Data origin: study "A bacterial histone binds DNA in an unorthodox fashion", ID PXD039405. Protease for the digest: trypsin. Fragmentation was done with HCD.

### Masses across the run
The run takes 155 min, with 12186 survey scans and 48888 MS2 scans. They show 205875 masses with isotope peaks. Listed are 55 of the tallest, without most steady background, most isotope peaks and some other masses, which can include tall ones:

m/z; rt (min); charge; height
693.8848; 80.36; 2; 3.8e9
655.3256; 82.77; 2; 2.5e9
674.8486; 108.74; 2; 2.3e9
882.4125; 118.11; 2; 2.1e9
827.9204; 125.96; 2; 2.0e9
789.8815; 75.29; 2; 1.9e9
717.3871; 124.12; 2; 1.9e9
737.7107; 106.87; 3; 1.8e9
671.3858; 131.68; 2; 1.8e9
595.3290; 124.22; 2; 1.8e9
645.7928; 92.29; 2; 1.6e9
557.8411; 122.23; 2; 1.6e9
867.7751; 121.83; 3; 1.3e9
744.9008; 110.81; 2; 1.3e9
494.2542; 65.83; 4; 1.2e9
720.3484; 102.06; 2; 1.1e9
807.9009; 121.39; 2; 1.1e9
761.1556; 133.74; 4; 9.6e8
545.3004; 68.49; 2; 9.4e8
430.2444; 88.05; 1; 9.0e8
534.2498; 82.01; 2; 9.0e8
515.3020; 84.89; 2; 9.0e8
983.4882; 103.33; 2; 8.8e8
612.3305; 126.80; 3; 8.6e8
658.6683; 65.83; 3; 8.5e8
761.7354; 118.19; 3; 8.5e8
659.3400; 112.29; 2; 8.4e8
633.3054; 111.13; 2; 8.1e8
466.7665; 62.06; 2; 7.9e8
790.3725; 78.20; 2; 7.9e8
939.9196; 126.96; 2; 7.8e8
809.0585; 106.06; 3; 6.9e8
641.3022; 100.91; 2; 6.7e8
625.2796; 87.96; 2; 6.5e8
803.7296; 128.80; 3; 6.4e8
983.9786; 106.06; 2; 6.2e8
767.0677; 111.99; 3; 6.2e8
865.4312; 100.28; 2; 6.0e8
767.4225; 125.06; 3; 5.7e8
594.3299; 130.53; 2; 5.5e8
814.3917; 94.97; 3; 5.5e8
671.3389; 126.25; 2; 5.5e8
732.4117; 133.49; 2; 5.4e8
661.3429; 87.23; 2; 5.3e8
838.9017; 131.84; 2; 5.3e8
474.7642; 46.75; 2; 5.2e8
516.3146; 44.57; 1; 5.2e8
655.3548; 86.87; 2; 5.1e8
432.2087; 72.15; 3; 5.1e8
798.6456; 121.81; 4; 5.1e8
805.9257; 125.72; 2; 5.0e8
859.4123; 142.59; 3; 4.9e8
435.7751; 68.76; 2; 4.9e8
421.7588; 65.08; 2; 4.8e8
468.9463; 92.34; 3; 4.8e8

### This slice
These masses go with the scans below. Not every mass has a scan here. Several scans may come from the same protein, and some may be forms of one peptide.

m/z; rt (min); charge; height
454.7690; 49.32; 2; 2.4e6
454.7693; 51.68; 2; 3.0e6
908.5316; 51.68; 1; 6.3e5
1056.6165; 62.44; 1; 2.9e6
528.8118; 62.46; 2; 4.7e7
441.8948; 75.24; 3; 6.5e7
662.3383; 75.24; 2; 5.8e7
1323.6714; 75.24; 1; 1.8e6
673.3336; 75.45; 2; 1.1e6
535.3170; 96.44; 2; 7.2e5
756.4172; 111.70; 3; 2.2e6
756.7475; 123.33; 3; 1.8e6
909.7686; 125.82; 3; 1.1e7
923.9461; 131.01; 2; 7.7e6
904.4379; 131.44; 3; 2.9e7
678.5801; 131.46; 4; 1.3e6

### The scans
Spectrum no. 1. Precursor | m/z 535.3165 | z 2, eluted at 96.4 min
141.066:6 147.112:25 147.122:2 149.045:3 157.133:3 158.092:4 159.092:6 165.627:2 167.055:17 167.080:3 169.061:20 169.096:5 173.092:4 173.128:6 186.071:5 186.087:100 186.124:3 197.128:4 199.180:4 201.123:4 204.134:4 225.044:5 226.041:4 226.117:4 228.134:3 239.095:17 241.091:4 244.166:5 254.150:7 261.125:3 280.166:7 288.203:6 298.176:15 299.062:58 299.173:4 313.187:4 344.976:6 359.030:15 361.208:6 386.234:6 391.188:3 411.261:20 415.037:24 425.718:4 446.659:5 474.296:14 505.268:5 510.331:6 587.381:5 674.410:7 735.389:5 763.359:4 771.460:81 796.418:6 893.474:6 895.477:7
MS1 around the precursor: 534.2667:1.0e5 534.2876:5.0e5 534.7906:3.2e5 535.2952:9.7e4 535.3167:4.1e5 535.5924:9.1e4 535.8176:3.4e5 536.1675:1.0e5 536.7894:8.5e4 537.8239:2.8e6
Potential peptides:
* ANIPSILVN[Deamidated]K (prob. 65%)
* ANIPSIIVN[Deamidated]K (prob. 30%)
The I/L forms fit the peaks equally well.
Matched peaks, assuming the first:
| m/z | ion |
|---|---|
| 147.112 | y1+ |
| 361.208 | y3+ |
| 474.296 | y4+ |
| 587.381 | y5+ |
| 674.410 | y6+ |
| 771.460 | y7+ |
| 386.234 | y7++ |
| 186.087 | b2+ |
| 299.173 | b3+ |
| 169.061 | b2-NH3+ |
| 158.092 | a2+ |
| 173.128 | int SI-CO |
| 201.123 | int SI |
| 228.134 | int NI |
| 280.166 | int IPS-H2O |
| 298.176 | int IPS |
| 411.261 | int IPSI |
| 510.331 | int PSILV |

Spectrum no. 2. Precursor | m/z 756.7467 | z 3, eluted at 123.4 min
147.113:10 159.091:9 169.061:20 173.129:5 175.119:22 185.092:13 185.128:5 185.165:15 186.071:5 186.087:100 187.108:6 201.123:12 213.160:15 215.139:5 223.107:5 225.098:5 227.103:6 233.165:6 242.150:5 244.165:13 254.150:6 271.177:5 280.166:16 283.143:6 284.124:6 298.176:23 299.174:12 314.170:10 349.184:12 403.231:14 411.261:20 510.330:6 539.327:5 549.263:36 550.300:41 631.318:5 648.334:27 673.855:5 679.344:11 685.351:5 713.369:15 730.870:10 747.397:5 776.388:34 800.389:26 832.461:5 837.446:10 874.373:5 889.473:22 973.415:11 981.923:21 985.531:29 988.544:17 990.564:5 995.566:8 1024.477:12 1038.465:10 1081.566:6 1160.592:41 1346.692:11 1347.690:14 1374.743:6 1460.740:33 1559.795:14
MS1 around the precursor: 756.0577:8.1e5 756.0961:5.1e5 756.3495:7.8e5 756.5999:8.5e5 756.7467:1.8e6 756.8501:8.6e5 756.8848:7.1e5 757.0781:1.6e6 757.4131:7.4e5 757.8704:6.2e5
Potential peptides:
* ANIPSILVNK[Carboxymethyl]GDVIQVAESSR (prob. 75%)
* other (prob. 25%)
Matched peaks:
| m/z | ion |
|---|---|
| 175.119 | y1+ |
| 349.184 | y3+ |
| 549.263 | y5+ |
| 648.334 | y6+ |
| 776.388 | y7+ |
| 889.473 | y8+ |
| 988.544 | y9+ |
| 1160.592 | y11+ |
| 1346.692 | y12+ |
| 673.855 | y12++ |
| 1460.740 | y13+ |
| 730.870 | y13++ |
| 1559.795 | y14+ |
| 985.531 | y18++ |
| 186.087 | b2+ |
| 299.174 | b3+ |
| 169.061 | b2-NH3+ |
| 271.177 | a3+ |
| 173.129 | int SI-CO |
| 185.092 | int PS |
| 185.165 | int LV-CO |
| 201.123 | int SI |
| 213.160 | int LV |
| 242.150 | int IQ |
| 280.166 | int IPS-H2O |
| 298.176 | int IPS |
| 411.261 | int IPSI |
| 510.330 | int PSILV |
| 1347.690 | y12+ 13C |

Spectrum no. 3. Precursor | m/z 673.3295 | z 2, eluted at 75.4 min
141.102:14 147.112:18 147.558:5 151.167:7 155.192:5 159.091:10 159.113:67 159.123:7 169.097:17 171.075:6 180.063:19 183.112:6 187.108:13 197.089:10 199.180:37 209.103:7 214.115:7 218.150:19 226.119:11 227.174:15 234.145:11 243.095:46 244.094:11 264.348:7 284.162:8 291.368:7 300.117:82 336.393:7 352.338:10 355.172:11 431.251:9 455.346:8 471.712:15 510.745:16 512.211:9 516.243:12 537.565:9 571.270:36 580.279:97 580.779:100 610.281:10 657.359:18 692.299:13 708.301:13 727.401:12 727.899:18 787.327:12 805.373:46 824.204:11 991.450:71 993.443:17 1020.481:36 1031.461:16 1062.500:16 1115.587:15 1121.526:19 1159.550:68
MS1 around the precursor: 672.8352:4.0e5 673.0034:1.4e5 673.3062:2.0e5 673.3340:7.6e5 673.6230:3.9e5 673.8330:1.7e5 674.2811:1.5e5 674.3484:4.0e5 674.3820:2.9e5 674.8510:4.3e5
Potential peptides:
* SVPAWLEADHAK plus a sodium ion in place of a proton (+21.982 Da), site not determined (prob. 90%)
Matched peaks:
| m/z | ion |
|---|---|
| 147.112 | y1+ |
| 218.150 | y2+ |
| 692.299 | y6+ |
| 1062.500 | y9+ |
| 1159.550 | y10+ |
| 580.279 | y10++ |
| 187.108 | b2+ |
| 284.162 | b3+ |
| 991.450 | b9+ |
| 571.270 | y10-H2O++ |
| 169.097 | b2-H2O+ |
| 159.113 | a2+ |
| 209.103 | int HA |
| 159.091 | imm W |
| 580.779 | y10++ 13C |

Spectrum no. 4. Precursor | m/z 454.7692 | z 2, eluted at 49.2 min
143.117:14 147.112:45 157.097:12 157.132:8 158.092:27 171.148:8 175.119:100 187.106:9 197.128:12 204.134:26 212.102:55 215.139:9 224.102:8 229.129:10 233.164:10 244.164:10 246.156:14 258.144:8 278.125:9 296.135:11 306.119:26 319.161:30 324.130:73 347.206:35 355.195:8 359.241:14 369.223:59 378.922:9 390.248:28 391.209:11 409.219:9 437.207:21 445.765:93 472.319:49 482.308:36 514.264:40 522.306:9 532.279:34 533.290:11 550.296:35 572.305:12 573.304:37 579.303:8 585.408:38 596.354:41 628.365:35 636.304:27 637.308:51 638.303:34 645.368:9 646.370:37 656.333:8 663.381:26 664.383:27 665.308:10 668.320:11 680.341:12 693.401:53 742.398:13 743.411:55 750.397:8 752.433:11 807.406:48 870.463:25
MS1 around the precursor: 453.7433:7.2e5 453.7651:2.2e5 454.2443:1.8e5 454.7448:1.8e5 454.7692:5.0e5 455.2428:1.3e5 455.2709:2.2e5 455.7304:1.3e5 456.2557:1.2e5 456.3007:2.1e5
Potential peptides:
* GHEILALR (prob. 80%)
* GHEILLAR (prob. 10%)
The peaks leave doubt about the order of one residue pair.
Matched peaks, assuming the first:
| m/z | ion |
|---|---|
| 175.119 | y1+ |
| 359.241 | y3+ |
| 472.319 | y4+ |
| 585.408 | y5+ |
| 324.130 | b3+ |
| 437.207 | b4+ |
| 550.296 | b5+ |
| 158.092 | y1-NH3+ |
| 306.119 | b3-H2O+ |
| 532.279 | b5-H2O+ |
| 296.135 | a3+ |
| 409.219 | a4+ |
| 522.306 | a5+ |
| 445.765 | p-H2O++ |

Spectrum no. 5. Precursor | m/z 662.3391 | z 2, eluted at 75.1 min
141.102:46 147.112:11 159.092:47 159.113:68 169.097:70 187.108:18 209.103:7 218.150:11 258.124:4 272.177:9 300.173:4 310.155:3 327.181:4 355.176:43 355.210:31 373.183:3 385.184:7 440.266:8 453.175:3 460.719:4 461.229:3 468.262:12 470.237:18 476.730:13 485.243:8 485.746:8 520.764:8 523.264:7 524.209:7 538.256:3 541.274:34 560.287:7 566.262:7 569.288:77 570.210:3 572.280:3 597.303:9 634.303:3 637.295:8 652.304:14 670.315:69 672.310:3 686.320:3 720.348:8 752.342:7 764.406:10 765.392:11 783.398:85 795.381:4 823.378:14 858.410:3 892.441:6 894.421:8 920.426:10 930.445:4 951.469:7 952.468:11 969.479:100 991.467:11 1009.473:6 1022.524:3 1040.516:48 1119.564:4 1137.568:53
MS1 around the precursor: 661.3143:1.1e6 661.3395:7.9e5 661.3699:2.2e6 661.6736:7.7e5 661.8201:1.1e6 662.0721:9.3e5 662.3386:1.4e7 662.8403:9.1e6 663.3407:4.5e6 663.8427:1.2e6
Relative to scan 3, this peptide measures about 21.98 Da lighter. The peaks in common include that scan's b2+, y1+ and y2+. Moved by the same mass, divided by the ion's charge: that scan's b9+ to 969.479, y6+ to 670.315, y9+ to 1040.516, y10+ to 1137.568, y10++ to 569.288.
Potential peptides:
* SVPAWLEADHAK (prob. 99%)
Matched peaks:
| m/z | ion |
|---|---|
| 147.112 | y1+ |
| 218.150 | y2+ |
| 355.210 | y3+ |
| 470.237 | y4+ |
| 670.315 | y6+ |
| 485.243 | y8++ |
| 1040.516 | y9+ |
| 520.764 | y9++ |
| 1137.568 | y10+ |
| 569.288 | y10++ |
| 187.108 | b2+ |
| 541.274 | b5+ |
| 783.398 | b7+ |
| 969.479 | b9+ |
| 652.304 | y6-H2O+ |
| 476.730 | y8-NH3++ |
| 1119.564 | y10-H2O+ |
| 560.287 | y10-H2O++ |
| 169.097 | b2-H2O+ |
| 523.264 | b5-H2O+ |
| 765.392 | b7-H2O+ |
| 951.469 | b9-H2O+ |
| 159.113 | a2+ |
| 209.103 | int HA |
| 258.124 | int AW |
| 272.177 | int WL-CO |
| 300.173 | int WL |
| 355.176 | int PAW |
| 453.175 | int EADH |
| 468.262 | int PAWL |
| 597.303 | int PAWLE |
| 159.092 | imm W |
| 485.746 | y8++ 13C |

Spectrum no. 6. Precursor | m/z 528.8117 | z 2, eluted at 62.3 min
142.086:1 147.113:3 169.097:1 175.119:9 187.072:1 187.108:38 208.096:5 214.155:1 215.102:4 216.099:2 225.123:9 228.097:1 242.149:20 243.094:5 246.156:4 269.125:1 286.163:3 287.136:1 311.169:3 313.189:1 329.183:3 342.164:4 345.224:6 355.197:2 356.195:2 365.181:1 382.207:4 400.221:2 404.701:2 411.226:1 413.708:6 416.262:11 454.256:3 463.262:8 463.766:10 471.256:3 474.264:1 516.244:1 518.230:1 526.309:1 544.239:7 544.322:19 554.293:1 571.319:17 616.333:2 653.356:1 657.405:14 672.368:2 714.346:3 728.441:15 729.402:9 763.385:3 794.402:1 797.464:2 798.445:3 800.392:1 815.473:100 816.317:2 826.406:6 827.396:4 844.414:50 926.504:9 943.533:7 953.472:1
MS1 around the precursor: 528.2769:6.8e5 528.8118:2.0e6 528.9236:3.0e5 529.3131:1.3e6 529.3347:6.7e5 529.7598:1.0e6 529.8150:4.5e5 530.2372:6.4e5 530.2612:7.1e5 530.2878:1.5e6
Potential peptides:
* IQSAIQAVAR (prob. 99%)
Matched peaks:
| m/z | ion |
|---|---|
| 175.119 | y1+ |
| 246.156 | y2+ |
| 345.224 | y3+ |
| 416.262 | y4+ |
| 544.322 | y5+ |
| 657.405 | y6+ |
| 728.441 | y7+ |
| 815.473 | y8+ |
| 943.533 | y9+ |
| 242.149 | b2+ |
| 329.183 | b3+ |
| 400.221 | b4+ |
| 797.464 | y8-H2O+ |
| 798.445 | y8-NH3+ |
| 926.504 | y9-NH3+ |
| 463.262 | y9-H2O++ |
| 225.123 | b2-NH3+ |
| 311.169 | b3-H2O+ |
| 382.207 | b4-H2O+ |
| 214.155 | a2+ |
| 216.099 | int QS |
| 269.125 | int QSA-H2O |
| 287.136 | int QSA |
| 313.189 | int AIQ |

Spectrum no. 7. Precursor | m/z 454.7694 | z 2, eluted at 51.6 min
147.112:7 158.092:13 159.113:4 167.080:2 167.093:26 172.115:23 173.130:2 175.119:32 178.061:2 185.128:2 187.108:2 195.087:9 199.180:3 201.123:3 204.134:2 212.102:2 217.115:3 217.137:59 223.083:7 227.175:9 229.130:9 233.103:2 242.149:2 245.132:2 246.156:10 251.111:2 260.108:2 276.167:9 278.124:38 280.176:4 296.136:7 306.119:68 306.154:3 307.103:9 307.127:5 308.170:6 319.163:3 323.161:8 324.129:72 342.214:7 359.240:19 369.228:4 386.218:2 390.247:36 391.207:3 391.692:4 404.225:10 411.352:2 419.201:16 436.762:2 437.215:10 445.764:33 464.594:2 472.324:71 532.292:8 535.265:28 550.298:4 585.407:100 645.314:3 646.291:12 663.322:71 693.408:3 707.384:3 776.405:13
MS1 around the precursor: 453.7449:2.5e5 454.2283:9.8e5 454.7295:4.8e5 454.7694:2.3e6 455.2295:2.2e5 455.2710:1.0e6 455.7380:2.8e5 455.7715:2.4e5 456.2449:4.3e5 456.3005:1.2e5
Potential peptides:
* GHEILALR (prob. 95%)
Matched peaks:
| m/z | ion |
|---|---|
| 175.119 | y1+ |
| 359.240 | y3+ |
| 472.324 | y4+ |
| 585.407 | y5+ |
| 195.087 | b2+ |
| 324.129 | b3+ |
| 437.215 | b4+ |
| 550.298 | b5+ |
| 158.092 | y1-NH3+ |
| 342.214 | y3-NH3+ |
| 306.119 | b3-H2O+ |
| 419.201 | b4-H2O+ |
| 532.292 | b5-H2O+ |
| 167.093 | a2+ |
| 296.136 | a3+ |
| 445.764 | p-H2O++ |
| 185.128 | int LA |
| 199.180 | int IL-CO |
| 227.175 | int IL |
Probably co-isolated: MIQMQTR [z=2] - b2+ 245.132, y2+ 276.167, y3+ 404.225, y4+ 535.265, y5+ 663.322, y6+ 776.405

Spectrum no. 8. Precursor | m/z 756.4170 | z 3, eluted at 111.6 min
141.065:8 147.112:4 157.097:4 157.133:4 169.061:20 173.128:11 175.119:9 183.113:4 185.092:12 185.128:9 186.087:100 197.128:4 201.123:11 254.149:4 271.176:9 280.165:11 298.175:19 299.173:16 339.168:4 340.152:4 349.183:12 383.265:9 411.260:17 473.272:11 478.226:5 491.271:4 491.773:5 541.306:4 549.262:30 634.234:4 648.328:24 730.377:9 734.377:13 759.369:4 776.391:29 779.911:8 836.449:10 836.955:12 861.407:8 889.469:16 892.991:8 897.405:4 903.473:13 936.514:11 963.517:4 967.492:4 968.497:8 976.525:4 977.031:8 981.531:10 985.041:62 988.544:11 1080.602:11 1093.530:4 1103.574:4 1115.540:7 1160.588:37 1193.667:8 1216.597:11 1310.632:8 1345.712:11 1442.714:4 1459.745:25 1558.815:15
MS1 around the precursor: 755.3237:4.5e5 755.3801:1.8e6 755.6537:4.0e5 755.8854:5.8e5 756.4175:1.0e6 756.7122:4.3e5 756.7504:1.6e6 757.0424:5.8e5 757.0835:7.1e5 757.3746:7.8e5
Potential peptides:
* ANIPSILVNK[Carbamidomethyl]GDVIQVAESSR (prob. 90%)
Matched peaks:
| m/z | ion |
|---|---|
| 175.119 | y1+ |
| 349.183 | y3+ |
| 478.226 | y4+ |
| 549.262 | y5+ |
| 648.328 | y6+ |
| 776.391 | y7+ |
| 889.469 | y8+ |
| 988.544 | y9+ |
| 1103.574 | y10+ |
| 1160.588 | y11+ |
| 1345.712 | y12+ |
| 1459.745 | y13+ |
| 730.377 | y13++ |
| 1558.815 | y14+ |
| 779.911 | y14++ |
| 836.449 | y15++ |
| 892.991 | y16++ |
| 936.514 | y17++ |
| 985.041 | y18++ |
| 186.087 | b2+ |
| 299.173 | b3+ |
| 759.369 | y7-NH3+ |
| 1442.714 | y13-NH3+ |
| 976.525 | y18-NH3++ |
| 169.061 | b2-NH3+ |
| 271.176 | a3+ |
| 157.097 | int PS-CO |
| 173.128 | int SI-CO |
| 183.113 | int SI-H2O |
| 185.092 | int PS |
| 201.123 | int SI |
| 280.165 | int IPS-H2O |
| 298.175 | int IPS |
| 411.260 | int IPSI |
| 836.955 | y15++ 13C |
| 977.031 | y18-NH3++ 13C |

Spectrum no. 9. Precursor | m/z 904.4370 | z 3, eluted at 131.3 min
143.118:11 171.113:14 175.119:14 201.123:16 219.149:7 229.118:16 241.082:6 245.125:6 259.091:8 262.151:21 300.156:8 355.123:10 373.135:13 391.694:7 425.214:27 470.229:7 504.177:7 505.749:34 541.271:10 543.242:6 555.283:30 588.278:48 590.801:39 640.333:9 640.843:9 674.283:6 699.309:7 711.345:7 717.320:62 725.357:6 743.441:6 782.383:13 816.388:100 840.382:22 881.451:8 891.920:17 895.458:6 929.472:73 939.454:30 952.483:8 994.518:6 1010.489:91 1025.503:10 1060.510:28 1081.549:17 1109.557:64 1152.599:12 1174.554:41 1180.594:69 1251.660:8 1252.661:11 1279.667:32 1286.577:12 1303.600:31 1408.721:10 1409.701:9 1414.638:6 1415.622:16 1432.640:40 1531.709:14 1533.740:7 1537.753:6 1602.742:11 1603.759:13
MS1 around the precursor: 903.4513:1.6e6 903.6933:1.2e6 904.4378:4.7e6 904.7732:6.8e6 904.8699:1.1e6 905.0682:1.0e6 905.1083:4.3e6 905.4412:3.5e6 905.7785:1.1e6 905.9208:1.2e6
Potential peptides:
* DLPNREDVAVAVEENMIVEYYSR (prob. 99%)
Matched peaks:
| m/z | ion |
|---|---|
| 175.119 | y1+ |
| 262.151 | y2+ |
| 425.214 | y3+ |
| 588.278 | y4+ |
| 717.320 | y5+ |
| 816.388 | y6+ |
| 929.472 | y7+ |
| 1060.510 | y8+ |
| 1174.554 | y9+ |
| 1303.600 | y10+ |
| 1432.640 | y11+ |
| 1531.709 | y12+ |
| 1602.742 | y13+ |
| 229.118 | b2+ |
| 725.357 | b6+ |
| 840.382 | b7+ |
| 939.454 | b8+ |
| 470.229 | b8++ |
| 1010.489 | b9+ |
| 505.749 | b9++ |
| 1109.557 | b10+ |
| 555.283 | b10++ |
| 1180.594 | b11+ |
| 590.801 | b11++ |
| 1279.667 | b12+ |
| 640.333 | b12++ |
| 1537.753 | b14+ |
| 891.920 | b16++ |
| 245.125 | y2-NH3+ |
| 699.309 | y5-H2O+ |
| 1286.577 | y10-NH3+ |
| 1414.638 | y11-H2O+ |
| 1415.622 | y11-NH3+ |
| 201.123 | a2+ |
| 1152.599 | a11+ |
| 1251.660 | a12+ |
| 143.118 | int VA-CO |
| 171.113 | int VA |
| 241.082 | int EE-H2O |
| 259.091 | int EE |
| 300.156 | int AVE |
| 355.123 | int EEN-H2O |
| 373.135 | int EEN |
| 504.177 | int EENM |
| 711.345 | int PNREDV |
| 1252.661 | a12+ 13C |
| 1603.759 | y13+ 13C |

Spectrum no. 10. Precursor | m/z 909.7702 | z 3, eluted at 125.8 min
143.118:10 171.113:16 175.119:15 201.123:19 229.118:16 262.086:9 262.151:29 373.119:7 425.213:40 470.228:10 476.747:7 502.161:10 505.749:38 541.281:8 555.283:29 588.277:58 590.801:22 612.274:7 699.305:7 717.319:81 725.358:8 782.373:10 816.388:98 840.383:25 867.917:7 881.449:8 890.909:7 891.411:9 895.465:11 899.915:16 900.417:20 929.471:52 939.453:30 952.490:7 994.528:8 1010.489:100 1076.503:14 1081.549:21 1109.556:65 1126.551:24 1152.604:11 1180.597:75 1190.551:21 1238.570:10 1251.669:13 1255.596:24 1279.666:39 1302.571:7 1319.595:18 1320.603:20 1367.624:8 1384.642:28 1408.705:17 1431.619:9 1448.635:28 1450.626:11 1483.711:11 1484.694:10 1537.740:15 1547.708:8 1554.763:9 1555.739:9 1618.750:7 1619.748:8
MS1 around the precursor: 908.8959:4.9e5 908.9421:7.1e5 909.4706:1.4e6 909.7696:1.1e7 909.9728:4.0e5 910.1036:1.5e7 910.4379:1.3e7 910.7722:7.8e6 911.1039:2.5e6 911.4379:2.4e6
Relative to scan 9, the neutral mass is about 16.00 Da heavier. Shared peaks include that scan's b14+, y1+, y2+, y3+, y4+, y5+, y6+ and y7+. Moved by the same mass, divided by the ion's charge: scan 9's b16++ to 899.915, y8+ to 1076.503, y9+ to 1190.551, y10+ to 1319.595, y11+ to 1448.635.
Potential peptides:
* DLPNREDVAVAVEENM[Oxidation]IVEYYSR (prob. 99%)
Matched peaks:
| m/z | ion |
|---|---|
| 175.119 | y1+ |
| 262.151 | y2+ |
| 425.213 | y3+ |
| 588.277 | y4+ |
| 717.319 | y5+ |
| 816.388 | y6+ |
| 929.471 | y7+ |
| 1076.503 | y8+ |
| 1190.551 | y9+ |
| 1319.595 | y10+ |
| 1448.635 | y11+ |
| 1547.708 | y12+ |
| 1618.750 | y13+ |
| 229.118 | b2+ |
| 725.358 | b6+ |
| 840.383 | b7+ |
| 939.453 | b8+ |
| 470.228 | b8++ |
| 1010.489 | b9+ |
| 505.749 | b9++ |
| 1109.556 | b10+ |
| 555.283 | b10++ |
| 1180.597 | b11+ |
| 590.801 | b11++ |
| 1279.666 | b12+ |
| 1408.705 | b13+ |
| 1537.740 | b14+ |
| 899.915 | b16++ |
| 699.305 | y5-H2O+ |
| 1126.551 | y9-CH4SO+ |
| 1255.596 | y10-CH4SO+ |
| 1302.571 | y10-NH3+ |
| 1384.642 | y11-CH4SO+ |
| 1431.619 | y11-NH3+ |
| 1483.711 | y12-CH4SO+ |
| 890.909 | b16-H2O++ |
| 891.411 | b16-NH3++ |
| 201.123 | a2+ |
| 1152.604 | a11+ |
| 1251.669 | a12+ |
| 143.118 | int VA-CO |
| 171.113 | int VA |
| 262.086 | int NM[Oxidation] |
| 612.274 | int PNRED |
| 900.417 | b16++ 13C |
| 1320.603 | y10+ 13C |
| 1619.748 | y13+ 13C |

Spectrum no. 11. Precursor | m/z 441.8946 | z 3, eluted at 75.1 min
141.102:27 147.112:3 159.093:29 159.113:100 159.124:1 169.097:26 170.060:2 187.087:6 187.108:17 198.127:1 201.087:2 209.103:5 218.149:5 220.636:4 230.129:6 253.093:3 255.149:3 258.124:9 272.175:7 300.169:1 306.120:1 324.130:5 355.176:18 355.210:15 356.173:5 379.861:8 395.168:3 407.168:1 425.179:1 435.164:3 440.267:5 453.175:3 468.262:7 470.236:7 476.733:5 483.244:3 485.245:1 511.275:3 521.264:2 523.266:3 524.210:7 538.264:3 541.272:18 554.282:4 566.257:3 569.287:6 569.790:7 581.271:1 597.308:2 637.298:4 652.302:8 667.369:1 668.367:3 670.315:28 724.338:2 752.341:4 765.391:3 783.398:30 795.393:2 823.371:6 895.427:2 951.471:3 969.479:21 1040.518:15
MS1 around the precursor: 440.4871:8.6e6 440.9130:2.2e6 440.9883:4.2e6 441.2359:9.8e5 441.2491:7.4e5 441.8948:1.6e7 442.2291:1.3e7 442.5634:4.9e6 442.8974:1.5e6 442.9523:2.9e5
Same neutral mass as scan 5, at another charge and at about the same time. Recurring here: that scan's y1+, y2+, y3+, y4+, y6+, y8++, y9+ and y10++.
Potential peptides:
* SVPAWLEADHAK (prob. 99%)
Matched peaks:
| m/z | ion |
|---|---|
| 147.112 | y1+ |
| 218.149 | y2+ |
| 355.210 | y3+ |
| 470.236 | y4+ |
| 670.315 | y6+ |
| 485.245 | y8++ |
| 1040.518 | y9+ |
| 569.287 | y10++ |
| 379.861 | y10+++ |
| 187.108 | b2+ |
| 541.272 | b5+ |
| 783.398 | b7+ |
| 969.479 | b9+ |
| 652.302 | y6-H2O+ |
| 476.733 | y8-NH3++ |
| 169.097 | b2-H2O+ |
| 523.266 | b5-H2O+ |
| 765.391 | b7-H2O+ |
| 951.471 | b9-H2O+ |
| 159.113 | a2+ |
| 201.087 | int EA |
| 209.103 | int HA |
| 230.129 | int AW-CO |
| 253.093 | int DH |
| 258.124 | int AW |
| 272.175 | int WL-CO |
| 300.169 | int WL |
| 324.130 | int ADH |
| 355.176 | int PAW |
| 395.168 | int ADHA |
| 453.175 | int EADH |
| 468.262 | int PAWL |
| 159.093 | imm W |
| 569.790 | y10++ 13C |
Probably co-isolated: ASHEGVLVAEVIAGHNR [z=4] - b4+ 425.179, y4+ 483.244, y5+ 554.282, b6+ 581.271

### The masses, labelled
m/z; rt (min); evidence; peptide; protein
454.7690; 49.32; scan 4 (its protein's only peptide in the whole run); GHEILALR (uncertain); Iron-containing redox enzyme family protein (A0A150WIT8), if the peptide is right (rests on one peptide)
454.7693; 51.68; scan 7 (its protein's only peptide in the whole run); GHEILALR; Iron-containing redox enzyme family protein (A0A150WIT8) (rests on one peptide)
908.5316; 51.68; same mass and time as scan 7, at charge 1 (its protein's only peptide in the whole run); GHEILALR; Iron-containing redox enzyme family protein (A0A150WIT8) (rests on one peptide)
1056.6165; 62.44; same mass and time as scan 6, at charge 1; IQSAIQAVAR; rpsD1
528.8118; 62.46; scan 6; IQSAIQAVAR; rpsD1
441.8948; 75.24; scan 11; SVPAWLEADHAK; rpsD1
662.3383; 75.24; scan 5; SVPAWLEADHAK; rpsD1
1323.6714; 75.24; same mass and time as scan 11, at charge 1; SVPAWLEADHAK; rpsD1
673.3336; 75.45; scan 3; SVPAWLEADHAK, carrying a sodium ion in place of a proton (+21.982 Da) at an undetermined site; rpsD1
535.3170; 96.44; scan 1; ANIPSILVN[Deamidated]K (I or L uncertain); rpsD1
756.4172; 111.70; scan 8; ANIPSILVNK[Carbamidomethyl]GDVIQVAESSR; rpsD1
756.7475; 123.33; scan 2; ANIPSILVNK[Carboxymethyl]GDVIQVAESSR (uncertain); rpsD1, if the peptide is right
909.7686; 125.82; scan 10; DLPNREDVAVAVEENM[Oxidation]IVEYYSR; rpsD1
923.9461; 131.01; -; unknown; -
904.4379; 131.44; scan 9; DLPNREDVAVAVEENMIVEYYSR; rpsD1
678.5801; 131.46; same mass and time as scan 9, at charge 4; DLPNREDVAVAVEENMIVEYYSR; rpsD1

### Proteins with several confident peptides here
- Scans 1, 3, 5, 6, 8, 9, 10 and 11: 5 peptides of Small ribosomal subunit protein uS4A (rpsD1, Q6MJ35). These scans cover residues 132-152, 157-166, 168-179 and 186-208 of its 208 residues. Scan 2 may belong here too.